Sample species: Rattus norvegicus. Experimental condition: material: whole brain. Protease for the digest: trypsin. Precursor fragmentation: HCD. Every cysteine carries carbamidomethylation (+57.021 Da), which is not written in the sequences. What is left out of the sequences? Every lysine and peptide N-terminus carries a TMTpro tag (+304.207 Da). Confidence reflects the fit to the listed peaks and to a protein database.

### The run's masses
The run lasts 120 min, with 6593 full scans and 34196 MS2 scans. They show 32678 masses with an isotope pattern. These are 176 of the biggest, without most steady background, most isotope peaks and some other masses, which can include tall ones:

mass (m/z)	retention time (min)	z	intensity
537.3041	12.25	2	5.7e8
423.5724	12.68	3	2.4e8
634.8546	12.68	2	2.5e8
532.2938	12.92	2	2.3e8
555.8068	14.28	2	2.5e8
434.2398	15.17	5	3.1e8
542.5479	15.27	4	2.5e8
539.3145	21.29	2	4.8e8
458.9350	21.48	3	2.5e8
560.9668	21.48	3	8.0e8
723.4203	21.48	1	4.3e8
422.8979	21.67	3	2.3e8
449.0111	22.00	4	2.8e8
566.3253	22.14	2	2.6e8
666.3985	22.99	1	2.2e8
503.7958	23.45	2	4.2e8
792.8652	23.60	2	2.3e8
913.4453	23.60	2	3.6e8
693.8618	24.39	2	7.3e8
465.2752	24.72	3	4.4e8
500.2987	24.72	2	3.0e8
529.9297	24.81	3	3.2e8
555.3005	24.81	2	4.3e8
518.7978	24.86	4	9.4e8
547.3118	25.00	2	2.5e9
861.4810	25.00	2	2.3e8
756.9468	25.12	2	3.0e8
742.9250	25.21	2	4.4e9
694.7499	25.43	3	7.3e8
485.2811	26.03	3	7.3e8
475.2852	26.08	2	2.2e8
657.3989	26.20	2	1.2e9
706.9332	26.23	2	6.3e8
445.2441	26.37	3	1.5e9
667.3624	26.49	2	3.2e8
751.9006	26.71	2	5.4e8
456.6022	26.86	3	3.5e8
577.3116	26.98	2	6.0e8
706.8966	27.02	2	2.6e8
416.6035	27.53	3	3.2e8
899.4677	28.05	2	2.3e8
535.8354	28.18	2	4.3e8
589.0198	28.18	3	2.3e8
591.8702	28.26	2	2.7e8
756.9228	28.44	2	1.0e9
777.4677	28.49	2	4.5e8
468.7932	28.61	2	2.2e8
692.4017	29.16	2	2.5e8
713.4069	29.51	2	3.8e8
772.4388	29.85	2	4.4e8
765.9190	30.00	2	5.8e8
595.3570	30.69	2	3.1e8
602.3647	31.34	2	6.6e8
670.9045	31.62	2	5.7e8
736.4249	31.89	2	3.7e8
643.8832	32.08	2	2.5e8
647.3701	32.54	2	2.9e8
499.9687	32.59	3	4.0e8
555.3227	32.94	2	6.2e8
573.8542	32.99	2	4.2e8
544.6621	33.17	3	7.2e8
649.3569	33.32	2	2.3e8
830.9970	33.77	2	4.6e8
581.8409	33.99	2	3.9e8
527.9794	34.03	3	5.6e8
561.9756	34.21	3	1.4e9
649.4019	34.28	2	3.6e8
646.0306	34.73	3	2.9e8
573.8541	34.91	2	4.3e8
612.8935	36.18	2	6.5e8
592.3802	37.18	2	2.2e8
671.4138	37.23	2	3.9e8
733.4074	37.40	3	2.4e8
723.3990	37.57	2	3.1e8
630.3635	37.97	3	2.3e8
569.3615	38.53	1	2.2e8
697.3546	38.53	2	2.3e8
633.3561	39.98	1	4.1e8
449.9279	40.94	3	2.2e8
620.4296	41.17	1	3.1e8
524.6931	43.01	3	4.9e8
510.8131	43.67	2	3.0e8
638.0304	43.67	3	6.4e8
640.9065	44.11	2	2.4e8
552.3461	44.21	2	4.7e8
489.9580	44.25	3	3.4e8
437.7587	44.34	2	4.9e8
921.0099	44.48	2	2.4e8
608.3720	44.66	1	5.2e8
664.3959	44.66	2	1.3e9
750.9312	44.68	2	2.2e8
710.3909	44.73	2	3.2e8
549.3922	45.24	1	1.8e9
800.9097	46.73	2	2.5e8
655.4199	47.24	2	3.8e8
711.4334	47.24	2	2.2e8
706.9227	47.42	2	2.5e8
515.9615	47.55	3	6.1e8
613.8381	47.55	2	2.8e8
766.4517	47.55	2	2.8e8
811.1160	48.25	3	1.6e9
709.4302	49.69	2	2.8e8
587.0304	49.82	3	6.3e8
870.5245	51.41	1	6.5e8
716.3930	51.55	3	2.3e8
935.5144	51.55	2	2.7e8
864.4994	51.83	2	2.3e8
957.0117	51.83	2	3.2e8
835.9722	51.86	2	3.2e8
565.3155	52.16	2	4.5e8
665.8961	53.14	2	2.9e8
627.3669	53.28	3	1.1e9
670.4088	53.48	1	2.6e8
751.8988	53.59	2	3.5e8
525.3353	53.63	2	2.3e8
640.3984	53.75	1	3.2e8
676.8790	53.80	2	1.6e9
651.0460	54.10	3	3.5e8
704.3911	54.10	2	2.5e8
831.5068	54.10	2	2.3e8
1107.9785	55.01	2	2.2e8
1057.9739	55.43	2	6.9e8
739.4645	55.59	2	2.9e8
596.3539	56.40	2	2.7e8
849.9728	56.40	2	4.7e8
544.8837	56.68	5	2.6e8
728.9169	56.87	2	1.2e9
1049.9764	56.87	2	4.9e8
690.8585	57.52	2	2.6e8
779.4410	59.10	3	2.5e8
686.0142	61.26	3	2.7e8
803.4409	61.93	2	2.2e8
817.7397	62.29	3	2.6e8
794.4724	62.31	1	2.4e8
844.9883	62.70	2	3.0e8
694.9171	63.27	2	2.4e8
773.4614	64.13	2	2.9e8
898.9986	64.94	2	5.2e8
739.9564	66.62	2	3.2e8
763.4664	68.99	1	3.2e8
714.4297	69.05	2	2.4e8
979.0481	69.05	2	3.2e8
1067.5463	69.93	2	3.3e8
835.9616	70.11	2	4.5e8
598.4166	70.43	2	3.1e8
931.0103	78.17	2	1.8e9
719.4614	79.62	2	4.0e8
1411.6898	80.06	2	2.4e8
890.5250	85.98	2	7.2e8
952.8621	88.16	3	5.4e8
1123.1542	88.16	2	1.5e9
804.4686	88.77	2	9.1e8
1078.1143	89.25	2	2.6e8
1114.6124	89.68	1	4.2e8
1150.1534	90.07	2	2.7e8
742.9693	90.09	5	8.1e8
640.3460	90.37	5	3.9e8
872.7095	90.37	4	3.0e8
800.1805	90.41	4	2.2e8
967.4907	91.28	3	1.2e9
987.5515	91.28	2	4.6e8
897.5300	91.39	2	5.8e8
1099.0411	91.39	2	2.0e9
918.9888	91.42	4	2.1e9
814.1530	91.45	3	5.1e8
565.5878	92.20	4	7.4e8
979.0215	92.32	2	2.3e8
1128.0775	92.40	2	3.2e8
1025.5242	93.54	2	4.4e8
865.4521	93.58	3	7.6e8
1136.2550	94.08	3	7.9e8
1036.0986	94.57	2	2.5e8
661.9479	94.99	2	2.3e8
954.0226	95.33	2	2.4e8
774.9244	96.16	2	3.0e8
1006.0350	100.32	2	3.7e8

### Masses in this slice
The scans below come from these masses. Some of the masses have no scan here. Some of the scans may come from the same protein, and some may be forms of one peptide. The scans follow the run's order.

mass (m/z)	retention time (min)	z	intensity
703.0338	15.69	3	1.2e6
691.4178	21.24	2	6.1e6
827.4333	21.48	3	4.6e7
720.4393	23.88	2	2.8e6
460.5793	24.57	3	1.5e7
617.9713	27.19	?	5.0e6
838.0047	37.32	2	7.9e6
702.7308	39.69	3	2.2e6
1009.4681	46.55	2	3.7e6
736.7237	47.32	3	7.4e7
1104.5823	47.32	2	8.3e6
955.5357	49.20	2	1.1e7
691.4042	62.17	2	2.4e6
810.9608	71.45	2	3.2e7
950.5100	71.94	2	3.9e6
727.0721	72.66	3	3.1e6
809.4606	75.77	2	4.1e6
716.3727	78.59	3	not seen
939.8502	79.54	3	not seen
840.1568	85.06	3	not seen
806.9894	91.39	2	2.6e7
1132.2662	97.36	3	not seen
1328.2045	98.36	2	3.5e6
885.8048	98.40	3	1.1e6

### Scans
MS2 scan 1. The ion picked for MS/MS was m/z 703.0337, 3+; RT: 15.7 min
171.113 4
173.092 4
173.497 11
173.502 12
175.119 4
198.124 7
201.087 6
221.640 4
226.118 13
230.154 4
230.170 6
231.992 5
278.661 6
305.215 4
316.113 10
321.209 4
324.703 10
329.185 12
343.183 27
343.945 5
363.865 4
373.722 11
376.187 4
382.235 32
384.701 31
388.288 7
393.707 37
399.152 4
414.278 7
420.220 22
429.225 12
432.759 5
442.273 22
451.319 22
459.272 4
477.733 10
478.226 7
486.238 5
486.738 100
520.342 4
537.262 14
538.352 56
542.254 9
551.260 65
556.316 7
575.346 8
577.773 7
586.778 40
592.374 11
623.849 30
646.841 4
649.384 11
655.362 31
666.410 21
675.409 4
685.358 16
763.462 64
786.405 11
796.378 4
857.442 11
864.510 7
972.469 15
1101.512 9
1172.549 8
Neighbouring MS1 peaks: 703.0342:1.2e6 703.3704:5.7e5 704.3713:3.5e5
First choice: HNETADEAATPQSK - 99%
Source protein: Nucleolar and coiled-body phosphoprotein 1 (Nolc1, P41777)
Ion assignments: 486.74 = b6++, 551.26 = b7++, 763.46 = y4, 538.35 = y2, 586.78 = b8++, 393.71 = b4++, 382.24 = y4++, 384.70 = b4-H2O++, 343.18 = b3++, 420.22 = b5-H2O++, 442.27 = b1, 451.32 = y1, 666.41 = y3, 685.36 = b3, 972.47 = b6, 226.12 = int PQ, 429.23 = b5++, 373.72 = y4-NH3++, 857.44 = b5, 786.41 = b4, 649.38 = y3-NH3, 316.11 = int ADE, 477.73 = b6-H2O++, 324.70 = y3-H2O++, 542.25 = b7-H2O++, 1101.51 = b7, 1172.55 = b8, 864.51 = y5, 577.77 = b8-H2O++, 478.23 = b6-NH3++, 556.32 = b2, 198.12 = int PQ-CO, 414.28 = a1, 278.66 = b2++, 201.09 = int EA, 432.76 = y5++, 305.22 = whole tag, 459.27 = y6-H2O++, 221.64 = b1++, 520.34 = y2-H2O, 173.09 = int TA

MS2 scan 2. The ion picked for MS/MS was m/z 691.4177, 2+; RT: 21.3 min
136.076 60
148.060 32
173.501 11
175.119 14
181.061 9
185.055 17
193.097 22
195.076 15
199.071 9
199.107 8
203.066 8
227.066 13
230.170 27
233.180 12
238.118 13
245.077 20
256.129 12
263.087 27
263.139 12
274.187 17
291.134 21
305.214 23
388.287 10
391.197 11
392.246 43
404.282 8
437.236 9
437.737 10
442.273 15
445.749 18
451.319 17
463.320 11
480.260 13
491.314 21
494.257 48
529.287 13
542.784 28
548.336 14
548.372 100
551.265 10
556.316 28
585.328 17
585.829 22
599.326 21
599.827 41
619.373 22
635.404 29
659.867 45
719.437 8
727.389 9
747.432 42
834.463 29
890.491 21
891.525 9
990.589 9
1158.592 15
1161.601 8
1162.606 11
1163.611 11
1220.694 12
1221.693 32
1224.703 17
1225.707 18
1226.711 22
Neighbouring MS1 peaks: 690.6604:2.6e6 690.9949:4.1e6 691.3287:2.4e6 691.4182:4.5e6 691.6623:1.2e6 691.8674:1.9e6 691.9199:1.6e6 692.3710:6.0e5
First choice: SVGAQSPK - 99%
Source protein: Nucleolar and coiled-body phosphoprotein 1 (Nolc1, P41777)
Ion assignments: 548.37 = y2, 392.25 = b1, 747.43 = b5, 635.40 = y3, 834.46 = b6, 305.21 = whole tag, 619.37 = b4, 491.31 = b2, 451.32 = y1, 548.34 = b3, 463.32 = a2, 891.53 = y6, 990.59 = y7, 719.44 = a5

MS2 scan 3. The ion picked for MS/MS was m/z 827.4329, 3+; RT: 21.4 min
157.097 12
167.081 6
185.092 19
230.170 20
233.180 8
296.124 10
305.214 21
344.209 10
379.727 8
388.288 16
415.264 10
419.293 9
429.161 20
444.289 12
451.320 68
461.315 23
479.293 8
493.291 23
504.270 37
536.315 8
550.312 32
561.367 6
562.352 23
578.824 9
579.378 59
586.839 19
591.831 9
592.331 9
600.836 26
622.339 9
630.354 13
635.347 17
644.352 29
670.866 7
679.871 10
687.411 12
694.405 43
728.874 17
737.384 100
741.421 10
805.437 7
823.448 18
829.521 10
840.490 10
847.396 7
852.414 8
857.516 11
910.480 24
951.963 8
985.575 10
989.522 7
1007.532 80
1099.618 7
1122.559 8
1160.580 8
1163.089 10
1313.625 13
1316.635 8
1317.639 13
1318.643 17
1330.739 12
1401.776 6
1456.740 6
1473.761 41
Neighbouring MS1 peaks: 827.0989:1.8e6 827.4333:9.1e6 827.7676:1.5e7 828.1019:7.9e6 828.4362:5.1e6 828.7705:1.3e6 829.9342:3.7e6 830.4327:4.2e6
First choice: RPEAVQNTSADPSEDQK - 99%
Source protein: cGMP-dependent 3',5'-cyclic phosphodiesterase (Pde2a, Q01062)
Ion assignments: 737.38 = b11++, 1007.53 = y6, 451.32 = y1, 579.38 = y2, 694.41 = y3, 1473.76 = b11, 504.27 = y6++, 550.31 = b7++, 644.35 = b9++, 600.84 = b8++, 910.48 = y5, 461.32 = b1, 562.35 = y2-NH3, 493.29 = b6++, 305.21 = whole tag, 429.16 = int DPSE, 185.09 = int PS, 823.45 = y4, 635.35 = b9-H2O++, 728.87 = b11-NH3++, 157.10 = int PS-CO, 687.41 = b3, 857.52 = b5, 741.42 = b4-NH3, 679.87 = b10++, 344.21 = b3++, 985.58 = b6, 840.49 = b5-NH3, 829.52 = a5, 592.33 = b8-H2O++ isotope, 591.83 = b8-H2O++, 379.73 = b4++, 1122.56 = y7, 670.87 = b10-H2O++, 1099.62 = b7, 989.52 = y6-H2O, 805.44 = y4-H2O, 561.37 = y2-H2O, 167.08 = int PS-H2O, 1456.74 = b11-NH3

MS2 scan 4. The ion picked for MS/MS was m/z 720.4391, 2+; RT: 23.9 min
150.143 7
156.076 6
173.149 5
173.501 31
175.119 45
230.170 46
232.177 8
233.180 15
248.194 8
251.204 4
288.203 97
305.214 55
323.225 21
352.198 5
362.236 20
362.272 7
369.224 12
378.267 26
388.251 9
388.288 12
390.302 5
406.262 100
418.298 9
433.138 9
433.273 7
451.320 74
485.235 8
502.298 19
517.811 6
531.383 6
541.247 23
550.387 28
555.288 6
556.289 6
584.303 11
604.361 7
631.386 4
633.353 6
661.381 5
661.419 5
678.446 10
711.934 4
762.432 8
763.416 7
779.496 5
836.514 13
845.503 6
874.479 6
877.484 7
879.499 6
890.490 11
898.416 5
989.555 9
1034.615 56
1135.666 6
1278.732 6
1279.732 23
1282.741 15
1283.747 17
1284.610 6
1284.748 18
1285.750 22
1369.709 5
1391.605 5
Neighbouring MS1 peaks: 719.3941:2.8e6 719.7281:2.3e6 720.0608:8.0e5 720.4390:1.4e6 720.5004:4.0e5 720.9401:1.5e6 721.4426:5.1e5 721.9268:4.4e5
First choice: TPTGTQVK - 99%
Source protein: Protein piccolo (Pclo, Q9JKS6)
Ion assignments: 406.26 = b1, 451.32 = y1, 1034.62 = y7, 305.21 = whole tag, 550.39 = y2, 378.27 = a1, 836.51 = y5, 584.30 = int PTGTQV, 890.49 = b6, 678.45 = y3, 989.56 = b7, 485.24 = int PTGTQ, 762.43 = b5, 604.36 = b3, 517.81 = y7++, 661.42 = y3-NH3, 779.50 = y4, 661.38 = b4

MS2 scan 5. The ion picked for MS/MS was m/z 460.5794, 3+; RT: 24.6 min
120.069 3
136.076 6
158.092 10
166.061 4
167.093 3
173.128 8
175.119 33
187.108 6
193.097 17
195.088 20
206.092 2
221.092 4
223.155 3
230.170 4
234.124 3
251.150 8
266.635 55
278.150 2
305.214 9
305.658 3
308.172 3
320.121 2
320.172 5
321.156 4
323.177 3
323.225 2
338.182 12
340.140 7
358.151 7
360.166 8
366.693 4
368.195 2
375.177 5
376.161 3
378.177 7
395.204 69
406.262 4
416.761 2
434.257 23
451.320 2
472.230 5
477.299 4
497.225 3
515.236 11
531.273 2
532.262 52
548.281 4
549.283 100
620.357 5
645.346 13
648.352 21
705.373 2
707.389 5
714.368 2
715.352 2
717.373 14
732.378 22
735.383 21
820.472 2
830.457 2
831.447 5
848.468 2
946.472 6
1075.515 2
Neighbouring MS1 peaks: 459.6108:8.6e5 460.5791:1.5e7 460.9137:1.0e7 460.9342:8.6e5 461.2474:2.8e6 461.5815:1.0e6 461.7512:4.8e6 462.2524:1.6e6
First choice: EDVSLHGYR - 99%
Source protein: Twinfilin-1 (Twf1, Q5RJR2)
Ion assignments: 549.28 = b2, 395.20 = y3, 266.64 = y4++, 532.26 = y4, 175.12 = y1, 434.26 = b1, 732.38 = y6, 648.35 = b3, 735.38 = b4, 195.09 = int HG, 193.10 = int GY-CO, 717.37 = b4-H2O, 645.35 = y5, 338.18 = y2, 515.24 = y4-NH3, 158.09 = y1-NH3, 305.21 = whole tag, 251.15 = int LH, 358.15 = int HGY, 378.18 = y3-NH3, 946.47 = y8, 136.08 = imm Y, 187.11 = int VS, 620.36 = a3, 707.39 = a4, 320.17 = y2-H2O, 831.45 = y7, 366.69 = y6++, 321.16 = y2-NH3, 406.26 = a1, 221.09 = int GY, 167.09 = int HG-CO, 223.16 = int LH-CO, 308.17 = int LHG, 323.18 = y5++, 820.47 = a5, 714.37 = y6-H2O, 848.47 = b5, 531.27 = b2-H2O, 830.46 = b5-H2O, 715.35 = y6-NH3

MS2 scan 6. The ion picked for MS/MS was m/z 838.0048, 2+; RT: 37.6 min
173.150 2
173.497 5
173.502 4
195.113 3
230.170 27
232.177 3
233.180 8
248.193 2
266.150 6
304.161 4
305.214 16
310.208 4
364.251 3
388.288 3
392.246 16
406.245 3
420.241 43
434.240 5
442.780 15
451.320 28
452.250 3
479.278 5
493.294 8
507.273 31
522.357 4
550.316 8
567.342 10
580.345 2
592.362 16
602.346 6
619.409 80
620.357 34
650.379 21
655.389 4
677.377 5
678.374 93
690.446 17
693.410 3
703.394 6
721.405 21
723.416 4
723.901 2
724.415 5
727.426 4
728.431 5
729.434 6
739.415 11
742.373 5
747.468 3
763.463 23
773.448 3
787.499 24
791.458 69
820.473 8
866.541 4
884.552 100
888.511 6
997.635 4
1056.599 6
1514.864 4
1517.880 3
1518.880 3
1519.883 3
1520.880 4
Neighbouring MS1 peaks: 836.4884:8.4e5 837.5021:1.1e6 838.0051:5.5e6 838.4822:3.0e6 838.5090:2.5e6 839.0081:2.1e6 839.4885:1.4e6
First choice: STGQLPPAPAK - 99%
Source protein: Protein piccolo (Pclo, Q9JKS6)
Ion assignments: 884.55 = y6, 678.37 = b4, 619.41 = y3, 791.46 = b5, 451.32 = y1, 787.50 = y5, 763.46 = a5, 650.38 = a4, 690.45 = y4, 305.21 = whole tag, 392.25 = b1, 442.78 = y6++, 550.32 = b3, 493.29 = b2, 1056.60 = b8, 888.51 = b6, 266.15 = int PPA, 434.24 = int PPAPA, 997.64 = y7, 522.36 = y2, 364.25 = a1, 195.11 = int PP, 773.45 = b5-H2O

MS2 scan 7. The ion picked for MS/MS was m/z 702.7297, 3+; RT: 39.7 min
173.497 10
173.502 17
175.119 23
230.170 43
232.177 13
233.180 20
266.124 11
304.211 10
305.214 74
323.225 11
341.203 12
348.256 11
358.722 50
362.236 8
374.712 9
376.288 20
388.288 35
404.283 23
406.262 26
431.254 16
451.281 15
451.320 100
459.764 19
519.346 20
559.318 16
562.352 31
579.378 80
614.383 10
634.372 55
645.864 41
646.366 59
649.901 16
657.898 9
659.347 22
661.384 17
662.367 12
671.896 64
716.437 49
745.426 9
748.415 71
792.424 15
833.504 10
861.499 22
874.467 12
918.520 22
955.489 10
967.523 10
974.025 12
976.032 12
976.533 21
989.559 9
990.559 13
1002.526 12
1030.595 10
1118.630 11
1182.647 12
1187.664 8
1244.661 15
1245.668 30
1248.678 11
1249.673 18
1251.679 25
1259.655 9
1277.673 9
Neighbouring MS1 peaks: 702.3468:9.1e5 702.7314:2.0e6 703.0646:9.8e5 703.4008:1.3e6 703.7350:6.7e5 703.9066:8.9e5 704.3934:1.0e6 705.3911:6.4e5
First choice: TIDNLGASGGSLHQK - 99%
Source protein: SKI3 subunit of superkiller complex (Skic3, D3ZL50)
Ion assignments: 451.32 = y1, 579.38 = y2, 305.21 = whole tag, 748.42 = b4, 634.37 = b3, 358.72 = y3++, 716.44 = y3, 562.35 = y2-NH3, 406.26 = b1, 918.52 = b6, 861.50 = b5, 519.35 = b2, 1249.67 = a11, 559.32 = y8++, 266.12 = int HQ, 833.50 = a5, 1030.60 = y7, 1259.66 = b11-H2O, 1277.67 = b11, 989.56 = b7

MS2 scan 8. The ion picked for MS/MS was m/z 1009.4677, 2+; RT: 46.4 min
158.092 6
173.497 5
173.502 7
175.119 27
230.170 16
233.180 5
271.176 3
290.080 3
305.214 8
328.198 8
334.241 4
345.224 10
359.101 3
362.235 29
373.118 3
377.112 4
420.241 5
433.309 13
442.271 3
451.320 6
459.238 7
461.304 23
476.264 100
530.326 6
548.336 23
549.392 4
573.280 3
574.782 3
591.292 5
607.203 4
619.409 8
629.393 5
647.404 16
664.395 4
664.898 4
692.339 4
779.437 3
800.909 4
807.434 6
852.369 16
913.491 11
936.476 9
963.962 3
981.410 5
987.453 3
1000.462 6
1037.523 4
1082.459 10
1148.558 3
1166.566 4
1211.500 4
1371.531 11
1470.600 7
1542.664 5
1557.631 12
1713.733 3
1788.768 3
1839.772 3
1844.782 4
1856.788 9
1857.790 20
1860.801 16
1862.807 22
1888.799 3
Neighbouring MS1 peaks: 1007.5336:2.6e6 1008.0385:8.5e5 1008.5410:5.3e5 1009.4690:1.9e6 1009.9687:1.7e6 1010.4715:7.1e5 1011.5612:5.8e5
First choice: GVSVCETECTDMGLR - 99%
Source protein: Mitochondrial amidoxime reducing component 2 (Mtarc2, O88994)
Ion assignments: 476.26 = y4, 362.24 = b1, 175.12 = y1, 548.34 = b3, 461.30 = b2, 852.37 = y7, 647.40 = b4, 433.31 = a2, 1557.63 = y13, 1371.53 = y11, 1082.46 = y9, 345.22 = y3, 936.48 = b6, 305.21 = whole tag, 619.41 = a4, 328.20 = y3-NH3, 459.24 = y4-NH3, 1470.60 = y12, 1000.46 = precursor-H2O++, 158.09 = y1-NH3, 530.33 = b3-H2O, 807.43 = b5, 591.29 = y5, 981.41 = y8, 1542.66 = b11, 629.39 = b4-H2O, 1166.57 = b8, 1037.52 = b7, 1211.50 = y10, 334.24 = a1, 377.11 = int CTD, 692.34 = y6, 359.10 = int CTD-H2O, 290.08 = int CE, 271.18 = y2-NH3, 779.44 = a5, 573.28 = y5-H2O, 1148.56 = b8-H2O

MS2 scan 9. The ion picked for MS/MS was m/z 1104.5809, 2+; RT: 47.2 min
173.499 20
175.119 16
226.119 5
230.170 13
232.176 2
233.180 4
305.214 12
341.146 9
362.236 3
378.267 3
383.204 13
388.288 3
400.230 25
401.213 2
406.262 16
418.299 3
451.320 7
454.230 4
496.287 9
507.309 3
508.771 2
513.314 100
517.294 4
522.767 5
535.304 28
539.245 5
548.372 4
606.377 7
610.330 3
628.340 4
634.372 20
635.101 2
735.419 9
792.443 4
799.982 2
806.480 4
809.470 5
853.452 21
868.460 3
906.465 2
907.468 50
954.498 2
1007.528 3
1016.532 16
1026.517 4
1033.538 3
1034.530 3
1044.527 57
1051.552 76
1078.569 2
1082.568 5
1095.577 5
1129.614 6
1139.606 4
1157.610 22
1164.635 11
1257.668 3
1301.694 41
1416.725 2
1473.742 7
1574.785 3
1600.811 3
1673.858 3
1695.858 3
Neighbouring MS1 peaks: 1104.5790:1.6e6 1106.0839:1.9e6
First choice: TEVTGDHIPTPQDLPQR - 99%
Source protein: cAMP-regulated phosphoprotein 19 (Arpp19, Q712U5)
Ion assignments: 513.31 = y4, 1051.55 = y9, 1044.53 = b7, 907.47 = b6, 1301.69 = y11, 535.30 = b2, 400.23 = y3, 1157.61 = b8, 853.45 = y7, 634.37 = b3, 175.12 = y1, 1016.53 = a7, 406.26 = b1, 383.20 = y3-NH3, 305.21 = whole tag, 1164.64 = y10, 735.42 = b4, 341.15 = int PQD, 496.29 = y4-NH3, 1473.74 = y13, 606.38 = a3, 1129.61 = a8, 539.25 = int PTPQD, 226.12 = int PQ, 1095.58 = precursor-H2O++, 1026.52 = b7-H2O, 454.23 = int PQDL, 1139.61 = b8-H2O, 628.34 = y5, 517.29 = b2-H2O, 792.44 = b5, 507.31 = a2, 1695.86 = b13, 1034.53 = y9-NH3, 1033.54 = y9-H2O, 1673.86 = y15, 610.33 = y5-H2O, 378.27 = a1, 1574.79 = y14, 954.50 = y8, 1416.73 = y12

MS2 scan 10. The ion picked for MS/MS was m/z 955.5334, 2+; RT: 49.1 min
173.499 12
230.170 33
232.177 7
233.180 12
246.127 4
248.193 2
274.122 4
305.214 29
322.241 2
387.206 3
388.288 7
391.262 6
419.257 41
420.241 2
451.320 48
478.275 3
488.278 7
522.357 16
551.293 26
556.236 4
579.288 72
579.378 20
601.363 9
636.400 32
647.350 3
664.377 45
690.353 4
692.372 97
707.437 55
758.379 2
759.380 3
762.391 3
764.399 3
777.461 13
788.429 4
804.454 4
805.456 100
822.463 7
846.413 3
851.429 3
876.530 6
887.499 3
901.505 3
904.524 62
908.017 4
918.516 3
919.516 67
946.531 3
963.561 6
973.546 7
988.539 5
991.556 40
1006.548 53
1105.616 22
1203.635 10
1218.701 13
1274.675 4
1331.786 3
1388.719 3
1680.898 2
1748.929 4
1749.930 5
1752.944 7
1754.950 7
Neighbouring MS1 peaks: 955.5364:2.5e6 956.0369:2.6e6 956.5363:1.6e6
First choice: NCIIVSPDAGGAK - 99%
Source protein: Ribose-phosphate pyrophosphokinase 2 (Prps2, P09330)
Ion assignments: 805.46 = b4, 692.37 = b3, 579.29 = b2, 919.52 = y7, 904.52 = b5, 707.44 = y5, 1006.55 = y8, 451.32 = y1, 664.38 = a3, 419.26 = b1, 991.56 = b6, 636.40 = y4, 305.21 = whole tag, 551.29 = a2, 1105.62 = y9, 579.38 = y3, 522.36 = y2, 777.46 = a4, 1218.70 = y10, 1203.64 = b8, 973.55 = b6-H2O, 822.46 = y6, 876.53 = a5, 391.26 = a1, 963.56 = a6, 988.54 = y8-H2O, 788.43 = b4-NH3, 274.12 = int CI, 1274.68 = b9, 246.13 = int CI-CO, 804.45 = y6-H2O, 387.21 = int CII, 887.50 = b5-NH3, 946.53 = precursor-H2O++, 1388.72 = b11, 901.51 = y7-H2O, 1331.79 = y11

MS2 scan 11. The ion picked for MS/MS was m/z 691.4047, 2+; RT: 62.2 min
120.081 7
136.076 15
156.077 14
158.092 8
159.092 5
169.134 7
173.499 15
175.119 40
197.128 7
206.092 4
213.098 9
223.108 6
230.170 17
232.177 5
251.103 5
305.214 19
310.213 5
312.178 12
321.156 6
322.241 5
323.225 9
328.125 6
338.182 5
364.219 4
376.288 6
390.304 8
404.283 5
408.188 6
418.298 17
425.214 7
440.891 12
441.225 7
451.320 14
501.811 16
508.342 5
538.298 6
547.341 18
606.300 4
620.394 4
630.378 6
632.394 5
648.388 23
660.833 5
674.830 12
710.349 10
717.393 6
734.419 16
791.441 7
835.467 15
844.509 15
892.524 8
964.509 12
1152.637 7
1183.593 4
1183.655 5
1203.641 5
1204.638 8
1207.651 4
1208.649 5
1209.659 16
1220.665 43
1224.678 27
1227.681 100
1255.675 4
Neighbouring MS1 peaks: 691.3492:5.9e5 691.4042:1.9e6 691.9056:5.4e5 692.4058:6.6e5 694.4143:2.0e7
First choice: LETPVLSYR - 99%
Source protein: Alpha-1B-glycoprotein (A1bg, Q9EPH1)
Ion assignments: 175.12 = y1, 648.39 = b3, 305.21 = whole tag, 547.34 = b2, 418.30 = b1, 734.42 = y6, 835.47 = y7, 136.08 = imm Y, 844.51 = b5, 964.51 = y8, 158.09 = y1-NH3, 390.30 = a1, 425.21 = y3, 538.30 = y4, 321.16 = y2-NH3, 630.38 = b3-H2O, 717.39 = y6-NH3, 408.19 = y3-NH3, 338.18 = y2, 310.21 = int PVL, 620.39 = a3

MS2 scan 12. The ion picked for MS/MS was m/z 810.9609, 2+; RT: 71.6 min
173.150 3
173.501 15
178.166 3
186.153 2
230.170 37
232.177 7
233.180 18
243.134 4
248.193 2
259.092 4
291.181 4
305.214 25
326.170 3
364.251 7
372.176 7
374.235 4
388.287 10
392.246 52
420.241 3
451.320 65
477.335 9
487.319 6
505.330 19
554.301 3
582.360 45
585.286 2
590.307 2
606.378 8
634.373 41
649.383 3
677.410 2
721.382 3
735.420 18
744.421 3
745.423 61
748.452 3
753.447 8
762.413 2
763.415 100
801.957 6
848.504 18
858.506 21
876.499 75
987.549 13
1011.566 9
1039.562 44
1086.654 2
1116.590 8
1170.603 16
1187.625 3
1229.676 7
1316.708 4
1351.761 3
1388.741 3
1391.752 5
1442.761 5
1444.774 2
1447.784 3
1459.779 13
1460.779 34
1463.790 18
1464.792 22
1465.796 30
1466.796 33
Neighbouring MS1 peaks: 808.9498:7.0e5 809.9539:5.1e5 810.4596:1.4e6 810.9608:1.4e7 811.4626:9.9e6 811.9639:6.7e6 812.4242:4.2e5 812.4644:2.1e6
First choice: SLEEIYMK - 99%
Source protein: Protein IMPACT (Impact, Q5GFD9)
Ion assignments: 763.42 = b4, 876.50 = b5, 451.32 = y1, 745.42 = y3, 392.25 = b1, 582.36 = y2, 1039.56 = b6, 634.37 = b3, 305.21 = whole tag, 858.51 = y4, 505.33 = b2, 735.42 = a4, 848.50 = a5, 1170.60 = b7, 987.55 = y5, 1011.57 = a6, 477.34 = a2, 1116.59 = y6, 606.38 = a3, 364.25 = a1, 372.18 = int LEE, 1229.68 = y7, 487.32 = b2-H2O, 801.96 = precursor-H2O++, 259.09 = int EE, 243.13 = int LE

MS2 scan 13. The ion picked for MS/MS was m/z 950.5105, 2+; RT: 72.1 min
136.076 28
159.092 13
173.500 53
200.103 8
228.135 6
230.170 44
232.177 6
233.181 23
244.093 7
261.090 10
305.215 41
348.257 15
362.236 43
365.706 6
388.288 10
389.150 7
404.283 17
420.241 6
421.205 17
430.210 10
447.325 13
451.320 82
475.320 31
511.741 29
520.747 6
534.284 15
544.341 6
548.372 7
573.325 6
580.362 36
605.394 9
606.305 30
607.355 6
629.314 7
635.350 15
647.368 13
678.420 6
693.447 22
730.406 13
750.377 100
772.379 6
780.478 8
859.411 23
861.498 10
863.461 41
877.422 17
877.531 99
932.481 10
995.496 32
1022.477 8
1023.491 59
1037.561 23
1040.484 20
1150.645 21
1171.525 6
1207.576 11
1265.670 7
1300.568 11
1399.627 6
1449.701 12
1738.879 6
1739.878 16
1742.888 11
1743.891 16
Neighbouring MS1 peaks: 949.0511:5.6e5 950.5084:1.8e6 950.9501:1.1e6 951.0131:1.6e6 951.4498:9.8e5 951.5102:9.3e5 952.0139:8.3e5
First choice: GLCDLCPSLEK - 99%
Source protein: WD repeat domain phosphoinositide-interacting protein 4 (Wdr45, Q5U2Y0)
Ion assignments: 750.38 = b4, 877.53 = y5, 451.32 = y1, 1023.49 = b6, 362.24 = b1, 863.46 = b5, 305.22 = whole tag, 580.36 = y2, 995.50 = a6, 475.32 = b2, 1037.56 = y6, 693.45 = y3, 1150.65 = y7, 635.35 = b3, 447.33 = a2, 1449.70 = b10, 1207.58 = b8, 780.48 = y4, 389.15 = int LCD, 1265.67 = y8, 607.36 = a3

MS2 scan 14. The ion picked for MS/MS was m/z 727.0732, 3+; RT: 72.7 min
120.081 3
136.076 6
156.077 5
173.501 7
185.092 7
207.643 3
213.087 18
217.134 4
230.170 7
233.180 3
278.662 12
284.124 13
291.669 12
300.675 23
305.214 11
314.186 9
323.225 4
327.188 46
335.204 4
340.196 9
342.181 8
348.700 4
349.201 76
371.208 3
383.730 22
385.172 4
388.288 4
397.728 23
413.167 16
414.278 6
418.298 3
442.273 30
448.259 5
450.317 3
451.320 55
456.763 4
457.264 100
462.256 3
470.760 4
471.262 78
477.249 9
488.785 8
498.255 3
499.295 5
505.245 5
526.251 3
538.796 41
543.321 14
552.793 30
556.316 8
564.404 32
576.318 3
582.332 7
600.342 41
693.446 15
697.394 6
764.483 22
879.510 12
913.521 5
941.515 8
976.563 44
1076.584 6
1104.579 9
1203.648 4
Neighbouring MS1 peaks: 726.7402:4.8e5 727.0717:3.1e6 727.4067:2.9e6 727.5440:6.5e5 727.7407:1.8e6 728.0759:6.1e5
First choice: HTGPPFYVPDAELK - 99%
Source protein: Thiopurine S-methyltransferase (Tpmt, Q9Z0T0)
Ion assignments: 471.26 = b6++, 349.20 = b4++, 451.32 = y1, 976.56 = y6, 600.34 = b3, 564.40 = y2, 442.27 = b1, 552.79 = b7++, 300.68 = b3++, 397.73 = b5++, 764.48 = y4, 213.09 = int PD, 413.17 = int PDAE, 693.45 = y3, 543.32 = b2, 284.12 = int PDA, 291.67 = b3-H2O++, 879.51 = y5, 305.21 = whole tag, 1104.58 = b7, 340.20 = b4-H2O++, 941.52 = b6, 488.79 = y6++, 342.18 = int PPF, 185.09 = int PD-CO, 582.33 = b3-H2O, 1076.58 = a7, 414.28 = a1, 136.08 = imm Y, 697.39 = b4, 505.25 = int PPFY, 913.52 = a6, 1203.65 = b8, 462.26 = b6-H2O++, 120.08 = imm F, 526.25 = int PDAEL

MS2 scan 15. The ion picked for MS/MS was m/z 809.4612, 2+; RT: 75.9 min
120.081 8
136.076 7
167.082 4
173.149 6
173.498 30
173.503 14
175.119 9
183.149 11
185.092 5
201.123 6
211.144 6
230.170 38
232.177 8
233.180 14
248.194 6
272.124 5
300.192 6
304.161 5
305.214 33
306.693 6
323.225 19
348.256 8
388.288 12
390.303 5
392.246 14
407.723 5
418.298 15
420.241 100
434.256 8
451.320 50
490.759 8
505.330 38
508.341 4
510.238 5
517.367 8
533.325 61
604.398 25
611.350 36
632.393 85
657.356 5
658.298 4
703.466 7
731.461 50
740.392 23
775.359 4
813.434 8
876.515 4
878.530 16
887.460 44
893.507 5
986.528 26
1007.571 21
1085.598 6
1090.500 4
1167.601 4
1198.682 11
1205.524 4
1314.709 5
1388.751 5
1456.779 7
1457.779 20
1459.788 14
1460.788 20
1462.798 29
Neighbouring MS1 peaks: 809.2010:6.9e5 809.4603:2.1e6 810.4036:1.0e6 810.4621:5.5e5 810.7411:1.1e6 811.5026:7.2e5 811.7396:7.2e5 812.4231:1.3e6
First choice: DLVVFECK - 99%
Source protein: RAS guanyl-releasing protein 1 (Rasgrp1, Q9R1K8)
Ion assignments: 420.24 = b1, 632.39 = b3, 533.33 = b2, 451.32 = y1, 731.46 = b4, 887.46 = y4, 505.33 = a2, 611.35 = y2, 305.21 = whole tag, 986.53 = y5, 604.40 = a3, 740.39 = y3, 1007.57 = b6, 878.53 = b5, 392.25 = a1, 1198.68 = y7, 120.08 = imm F, 703.47 = a4, 1085.60 = y6, 1167.60 = b7

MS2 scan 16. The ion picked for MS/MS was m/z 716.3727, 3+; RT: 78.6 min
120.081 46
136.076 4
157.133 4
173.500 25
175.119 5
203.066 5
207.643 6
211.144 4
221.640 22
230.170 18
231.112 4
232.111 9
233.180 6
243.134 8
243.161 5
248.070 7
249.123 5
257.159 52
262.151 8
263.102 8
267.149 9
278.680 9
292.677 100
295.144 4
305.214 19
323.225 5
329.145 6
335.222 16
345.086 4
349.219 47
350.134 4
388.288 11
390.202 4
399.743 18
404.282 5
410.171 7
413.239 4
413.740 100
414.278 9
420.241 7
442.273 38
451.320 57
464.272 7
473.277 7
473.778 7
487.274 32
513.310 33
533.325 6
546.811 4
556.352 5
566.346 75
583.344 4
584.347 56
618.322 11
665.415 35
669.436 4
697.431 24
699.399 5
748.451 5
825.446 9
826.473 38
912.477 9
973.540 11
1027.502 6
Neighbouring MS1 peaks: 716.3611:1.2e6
First choice: HAALEFFDSCVDK - 99%
Source protein: DENN domain containing 4B (Dennd4b, F1LTT7)
Ion assignments: 413.74 = b5++, 292.68 = b3++, 566.35 = y2, 451.32 = y1, 584.35 = b3, 257.16 = b2++, 349.22 = b4++, 120.08 = imm F, 442.27 = b1, 826.47 = b5, 665.42 = y3, 513.31 = b2, 487.27 = b6++, 697.43 = b4, 221.64 = b1++, 305.21 = whole tag, 618.32 = b8++, 973.54 = b6, 912.48 = y5, 414.28 = a1, 825.45 = y4, 267.15 = int FF-CO, 243.13 = int LE, 263.10 = int FD, 410.17 = int FFD, 248.07 = int SC, 1027.50 = y6, 203.07 = int DS, 556.35 = a3, 295.14 = int FF, 390.20 = int LEF, 350.13 = int FDS, 669.44 = a4

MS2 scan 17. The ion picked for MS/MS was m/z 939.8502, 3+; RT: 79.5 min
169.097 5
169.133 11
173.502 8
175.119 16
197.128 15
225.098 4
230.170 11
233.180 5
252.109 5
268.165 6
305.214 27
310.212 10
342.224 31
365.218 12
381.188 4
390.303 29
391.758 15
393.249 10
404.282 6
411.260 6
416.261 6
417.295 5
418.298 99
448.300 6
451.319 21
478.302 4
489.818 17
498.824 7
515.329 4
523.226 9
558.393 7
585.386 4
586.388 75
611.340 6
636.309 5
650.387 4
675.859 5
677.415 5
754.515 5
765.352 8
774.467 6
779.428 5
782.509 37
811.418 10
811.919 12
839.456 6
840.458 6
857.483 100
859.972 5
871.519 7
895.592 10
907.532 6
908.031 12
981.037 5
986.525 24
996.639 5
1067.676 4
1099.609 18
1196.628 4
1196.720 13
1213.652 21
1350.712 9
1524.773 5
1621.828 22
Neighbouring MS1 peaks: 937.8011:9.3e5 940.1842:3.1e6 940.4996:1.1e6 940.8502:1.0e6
First choice: LPAPVLTAEPSSHNLEPGSTVQLR - 99%
Source protein: Alpha-1B-glycoprotein (A1bg, Q9EPH1)
Ion assignments: 857.48 = y8, 418.30 = b1, 586.39 = b3, 782.51 = b5, 390.30 = a1, 305.21 = whole tag, 986.53 = y9, 1621.83 = y15, 1213.65 = y11, 1099.61 = y10, 175.12 = y1, 197.13 = int PV, 1196.72 = b9, 811.92 = y15++ isotope, 365.22 = int PAPV, 169.13 = int PV-CO, 310.21 = int PVL, 811.42 = y15++, 895.59 = b6, 523.23 = int PSSHN, 1350.71 = y12, 558.39 = a3, 611.34 = int PVLTAE, 840.46 = y8-NH3, 416.26 = y3, 411.26 = int PVLT, 268.17 = int APV, 252.11 = int HN, 859.97 = b14++, 169.10 = int PA, 675.86 = y12++, 636.31 = int PSSHNL, 754.52 = a5, 981.04 = b16++, 996.64 = b7, 1524.77 = y14, 1067.68 = b8, 478.30 = int PAPVL, 225.10 = int SH, 515.33 = y4, 1196.63 = y11-NH3

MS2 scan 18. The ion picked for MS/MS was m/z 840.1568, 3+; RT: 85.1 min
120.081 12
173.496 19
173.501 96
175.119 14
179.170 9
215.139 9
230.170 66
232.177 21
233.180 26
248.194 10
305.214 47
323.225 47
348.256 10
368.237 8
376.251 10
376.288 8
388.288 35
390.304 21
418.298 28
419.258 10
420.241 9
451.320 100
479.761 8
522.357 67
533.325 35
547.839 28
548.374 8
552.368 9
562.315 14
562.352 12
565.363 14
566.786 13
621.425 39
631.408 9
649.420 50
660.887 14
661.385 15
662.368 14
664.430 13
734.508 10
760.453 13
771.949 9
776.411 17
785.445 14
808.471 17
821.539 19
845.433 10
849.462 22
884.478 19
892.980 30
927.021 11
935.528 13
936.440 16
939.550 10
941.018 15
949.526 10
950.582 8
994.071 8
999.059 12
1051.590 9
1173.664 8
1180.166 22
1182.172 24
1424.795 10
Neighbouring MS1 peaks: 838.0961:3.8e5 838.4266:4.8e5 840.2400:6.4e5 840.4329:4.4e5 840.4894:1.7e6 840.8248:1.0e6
First choice: IDEKPETFESLVAK - 99%
Source protein: Solute carrier family 4 member 1 adaptor protein (Slc4a1ap, A0A8I6A1K0)
Ion assignments: 451.32 = y1, 522.36 = y2, 305.21 = whole tag, 621.43 = y3, 533.33 = b2, 892.98 = b10++, 547.84 = b4++, 418.30 = b1, 849.46 = b9++, 390.30 = a1, 821.54 = y5, 941.02 = b11-NH3++, 661.39 = b6++ isotope, 662.37 = b3, 660.89 = b6++, 760.45 = int KPET, 999.06 = b12++, 120.08 = imm F, 1424.80 = y10, 949.53 = b11++, 734.51 = y4, 950.58 = y6

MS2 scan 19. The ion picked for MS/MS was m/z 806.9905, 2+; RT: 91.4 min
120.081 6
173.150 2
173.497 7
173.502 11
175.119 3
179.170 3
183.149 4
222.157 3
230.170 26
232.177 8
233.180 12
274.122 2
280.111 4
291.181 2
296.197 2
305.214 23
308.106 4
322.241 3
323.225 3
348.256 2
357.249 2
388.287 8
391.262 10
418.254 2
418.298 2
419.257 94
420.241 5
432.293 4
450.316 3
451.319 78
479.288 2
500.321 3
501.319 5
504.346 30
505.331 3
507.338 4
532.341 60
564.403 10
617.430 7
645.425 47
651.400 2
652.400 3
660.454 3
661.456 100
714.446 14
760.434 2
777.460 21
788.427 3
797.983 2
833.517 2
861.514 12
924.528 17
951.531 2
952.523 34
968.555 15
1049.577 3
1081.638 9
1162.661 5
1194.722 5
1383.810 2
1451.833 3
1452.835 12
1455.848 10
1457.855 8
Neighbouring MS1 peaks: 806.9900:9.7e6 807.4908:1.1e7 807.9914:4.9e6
First choice: NILCFPIK - 80%
Source protein: cGMP-dependent 3',5'-cyclic phosphodiesterase (Pde2a, Q01062), if the peptide is right
Ion assignments: 661.46 = y3, 419.26 = b1, 451.32 = y1, 532.34 = b2, 645.43 = b3, 952.52 = b5, 504.35 = a2, 305.21 = whole tag, 924.53 = a5, 968.56 = y5, 564.40 = y2, 391.26 = a1, 1081.64 = y6, 617.43 = a3, 120.08 = imm F, 1162.66 = b7, 1194.72 = y7, 308.11 = int CF, 280.11 = int CF-CO, 788.43 = b4-NH3, 1049.58 = b6, 797.98 = precursor-H2O++, 951.53 = y5-NH3, 274.12 = int LC

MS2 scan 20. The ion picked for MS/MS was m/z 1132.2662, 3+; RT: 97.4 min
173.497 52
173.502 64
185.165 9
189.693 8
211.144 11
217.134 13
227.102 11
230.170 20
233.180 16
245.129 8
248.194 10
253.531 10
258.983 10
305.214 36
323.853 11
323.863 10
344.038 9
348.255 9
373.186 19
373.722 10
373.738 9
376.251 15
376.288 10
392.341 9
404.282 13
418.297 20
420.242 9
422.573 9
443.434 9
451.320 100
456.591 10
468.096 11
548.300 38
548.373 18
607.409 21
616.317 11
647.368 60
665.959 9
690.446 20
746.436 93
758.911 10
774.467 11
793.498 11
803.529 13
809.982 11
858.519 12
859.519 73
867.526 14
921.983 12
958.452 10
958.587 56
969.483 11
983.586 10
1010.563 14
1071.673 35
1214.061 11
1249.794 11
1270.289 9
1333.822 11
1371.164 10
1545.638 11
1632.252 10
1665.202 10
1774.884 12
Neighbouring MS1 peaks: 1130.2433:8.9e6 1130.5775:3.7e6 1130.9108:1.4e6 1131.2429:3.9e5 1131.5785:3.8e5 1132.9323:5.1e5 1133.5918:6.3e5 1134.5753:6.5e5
First choice: AGDVVLVIPFQNPEEQDEGWLM(+15.99)GVK - 90%
Source protein: Myc box-dependent-interacting protein 1 (Bin1, O08839)
Ion assignments: 451.32 = y1, 746.44 = b5, 859.52 = b6, 647.37 = b4, 958.59 = b7, 548.30 = b3, 305.21 = whole tag, 1071.67 = b8, 607.41 = y3, 690.45 = y4-CH4SO, 373.19 = int PFQ, 376.25 = b1, 867.53 = y5, 803.53 = y5-CH4SO, 217.13 = int PF-CO, 227.10 = int PE, 211.14 = int IP, 348.26 = a1, 245.13 = int PF

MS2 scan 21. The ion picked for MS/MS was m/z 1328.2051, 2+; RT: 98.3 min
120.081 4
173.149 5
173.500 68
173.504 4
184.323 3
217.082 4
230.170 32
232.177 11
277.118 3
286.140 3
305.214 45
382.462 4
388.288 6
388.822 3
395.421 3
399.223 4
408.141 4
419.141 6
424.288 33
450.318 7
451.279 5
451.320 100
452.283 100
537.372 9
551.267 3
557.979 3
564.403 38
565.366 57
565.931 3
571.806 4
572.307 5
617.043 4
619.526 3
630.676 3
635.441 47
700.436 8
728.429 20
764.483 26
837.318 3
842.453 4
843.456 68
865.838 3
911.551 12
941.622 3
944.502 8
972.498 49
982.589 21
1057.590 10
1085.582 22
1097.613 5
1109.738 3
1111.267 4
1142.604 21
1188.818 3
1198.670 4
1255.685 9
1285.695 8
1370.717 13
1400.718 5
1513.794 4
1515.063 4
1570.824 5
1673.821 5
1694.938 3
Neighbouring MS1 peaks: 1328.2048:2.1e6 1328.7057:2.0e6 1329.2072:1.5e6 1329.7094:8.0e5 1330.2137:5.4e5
First choice: FLYDELGLDSTDAFEALK - 99%
Source protein: Prolyl endopeptidase-like (Prepl, Q5HZA6)
Ion assignments: 452.28 = b1, 451.32 = y1, 843.46 = b4, 565.37 = b2, 972.50 = b5, 635.44 = y3, 305.21 = whole tag, 564.40 = y2, 424.29 = a1, 764.48 = y4, 1085.58 = b6, 1142.60 = b7, 982.59 = y6, 728.43 = b3, 1370.72 = b9, 911.55 = y5, 1057.59 = a6, 537.37 = a2, 1255.69 = b8, 700.44 = a3, 944.50 = a5, 1285.70 = y9, 419.14 = int DSTD, 1400.72 = y10, 1570.82 = y12, 1097.61 = y7, 1673.82 = b12, 120.08 = imm F, 408.14 = int YDE, 1198.67 = y8, 842.45 = y13++, 217.08 = int TD, 399.22 = int LGLD, 1513.79 = y11, 286.14 = int GLD, 277.12 = int FE

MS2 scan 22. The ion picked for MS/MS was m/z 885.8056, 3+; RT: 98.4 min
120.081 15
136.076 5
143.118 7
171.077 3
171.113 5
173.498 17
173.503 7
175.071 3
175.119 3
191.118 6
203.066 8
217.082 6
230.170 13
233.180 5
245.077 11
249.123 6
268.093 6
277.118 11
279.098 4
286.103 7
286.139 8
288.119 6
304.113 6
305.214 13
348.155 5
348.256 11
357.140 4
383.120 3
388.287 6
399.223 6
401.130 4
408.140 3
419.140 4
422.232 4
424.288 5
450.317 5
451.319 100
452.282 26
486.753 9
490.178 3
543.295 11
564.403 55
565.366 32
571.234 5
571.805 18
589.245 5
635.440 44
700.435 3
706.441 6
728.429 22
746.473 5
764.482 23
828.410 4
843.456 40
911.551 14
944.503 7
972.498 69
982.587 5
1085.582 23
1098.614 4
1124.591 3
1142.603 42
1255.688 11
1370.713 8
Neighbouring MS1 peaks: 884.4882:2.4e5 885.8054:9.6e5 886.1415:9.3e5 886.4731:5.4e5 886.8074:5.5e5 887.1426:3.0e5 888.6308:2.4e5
The same neutral mass as scan 21, in a different charge state and at about the same time. Shared peaks include that scan's b8, b9, y1, y2, y3, y4, y5 and y6.
First choice: FLYDELGLDSTDAFEALK - 99%
Source protein: Prolyl endopeptidase-like (Prepl, Q5HZA6)
Ion assignments: 451.32 = y1, 972.50 = b5, 564.40 = y2, 635.44 = y3, 1142.60 = b7, 843.46 = b4, 565.37 = b2, 452.28 = b1, 1085.58 = b6, 764.48 = y4, 728.43 = b3, 120.08 = imm F, 911.55 = y5, 305.21 = whole tag, 1255.69 = b8, 277.12 = int FE, 245.08 = int DE, 1370.71 = b9, 203.07 = int DS, 286.14 = int GLD, 286.10 = int DST-H2O, 944.50 = a5, 143.12 = int LG-CO, 249.12 = int FE-CO, 399.22 = int LGLD, 288.12 = int TDA, 217.08 = int TD, 304.11 = int DST, 982.59 = y6, 136.08 = imm Y, 348.16 = int AFE, 171.11 = int LG, 746.47 = y4-H2O, 424.29 = a1, 419.14 = int DSTD, 279.10 = int YD, 408.14 = int YDE, 700.44 = a3, 175.07 = int DS-CO, 1124.59 = b7-H2O

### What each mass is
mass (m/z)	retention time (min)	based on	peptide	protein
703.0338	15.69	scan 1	HNETADEAATPQSK	Nolc1
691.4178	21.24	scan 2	SVGAQSPK	Nolc1
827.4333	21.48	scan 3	RPEAVQNTSADPSEDQK	Pde2a
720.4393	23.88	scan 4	TPTGTQVK	Pclo
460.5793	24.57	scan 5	EDVSLHGYR	Twf1
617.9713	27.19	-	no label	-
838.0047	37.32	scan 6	STGQLPPAPAK	Pclo
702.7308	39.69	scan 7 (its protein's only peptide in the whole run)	TIDNLGASGGSLHQK	Skic3 (rests on one peptide)
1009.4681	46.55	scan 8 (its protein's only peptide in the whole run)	GVSVCETECTDMGLR	Mtarc2 (rests on one peptide)
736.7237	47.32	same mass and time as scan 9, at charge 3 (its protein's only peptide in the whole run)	TEVTGDHIPTPQDLPQR	Arpp19 (rests on one peptide)
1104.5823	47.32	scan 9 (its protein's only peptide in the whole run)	TEVTGDHIPTPQDLPQR	Arpp19 (rests on one peptide)
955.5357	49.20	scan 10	NCIIVSPDAGGAK	Prps2
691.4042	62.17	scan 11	LETPVLSYR	A1bg
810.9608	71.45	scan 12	SLEEIYMK	Impact
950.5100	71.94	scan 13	GLCDLCPSLEK	Wdr45
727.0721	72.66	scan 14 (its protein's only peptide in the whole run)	HTGPPFYVPDAELK	Tpmt (rests on one peptide)
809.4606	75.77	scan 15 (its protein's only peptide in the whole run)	DLVVFECK	Rasgrp1 (rests on one peptide)
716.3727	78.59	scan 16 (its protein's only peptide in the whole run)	HAALEFFDSCVDK	Dennd4b (rests on one peptide)
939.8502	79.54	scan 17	LPAPVLTAEPSSHNLEPGSTVQLR	A1bg
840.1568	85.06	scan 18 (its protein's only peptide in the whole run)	IDEKPETFESLVAK	Slc4a1ap (rests on one peptide)
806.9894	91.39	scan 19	NILCFPIK (uncertain)	Pde2a, if the peptide is right
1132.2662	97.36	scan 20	AGDVVLVIPFQNPEEQDEGWLM(+15.99)GVK	Bin1
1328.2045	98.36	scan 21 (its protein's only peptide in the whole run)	FLYDELGLDSTDAFEALK	Prepl (rests on one peptide)
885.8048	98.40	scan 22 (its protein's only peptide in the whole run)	FLYDELGLDSTDAFEALK	Prepl (rests on one peptide)

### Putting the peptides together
- Scans 1 and 2: 2 peptides of Nucleolar and coiled-body phosphoprotein 1 (Nolc1, P41777). These scans cover residues 313-320 and 593-606 of its 704 residues.
- Scans 4 and 6: 2 peptides of Protein piccolo (Pclo, Q9JKS6). These scans cover residues 933-943 and 1099-1106 of its 5085 residues.
- Scans 11 and 17: 2 peptides of Alpha-1B-glycoprotein (A1bg, Q9EPH1). These scans cover residues 72-80 and 319-342 of its 513 residues.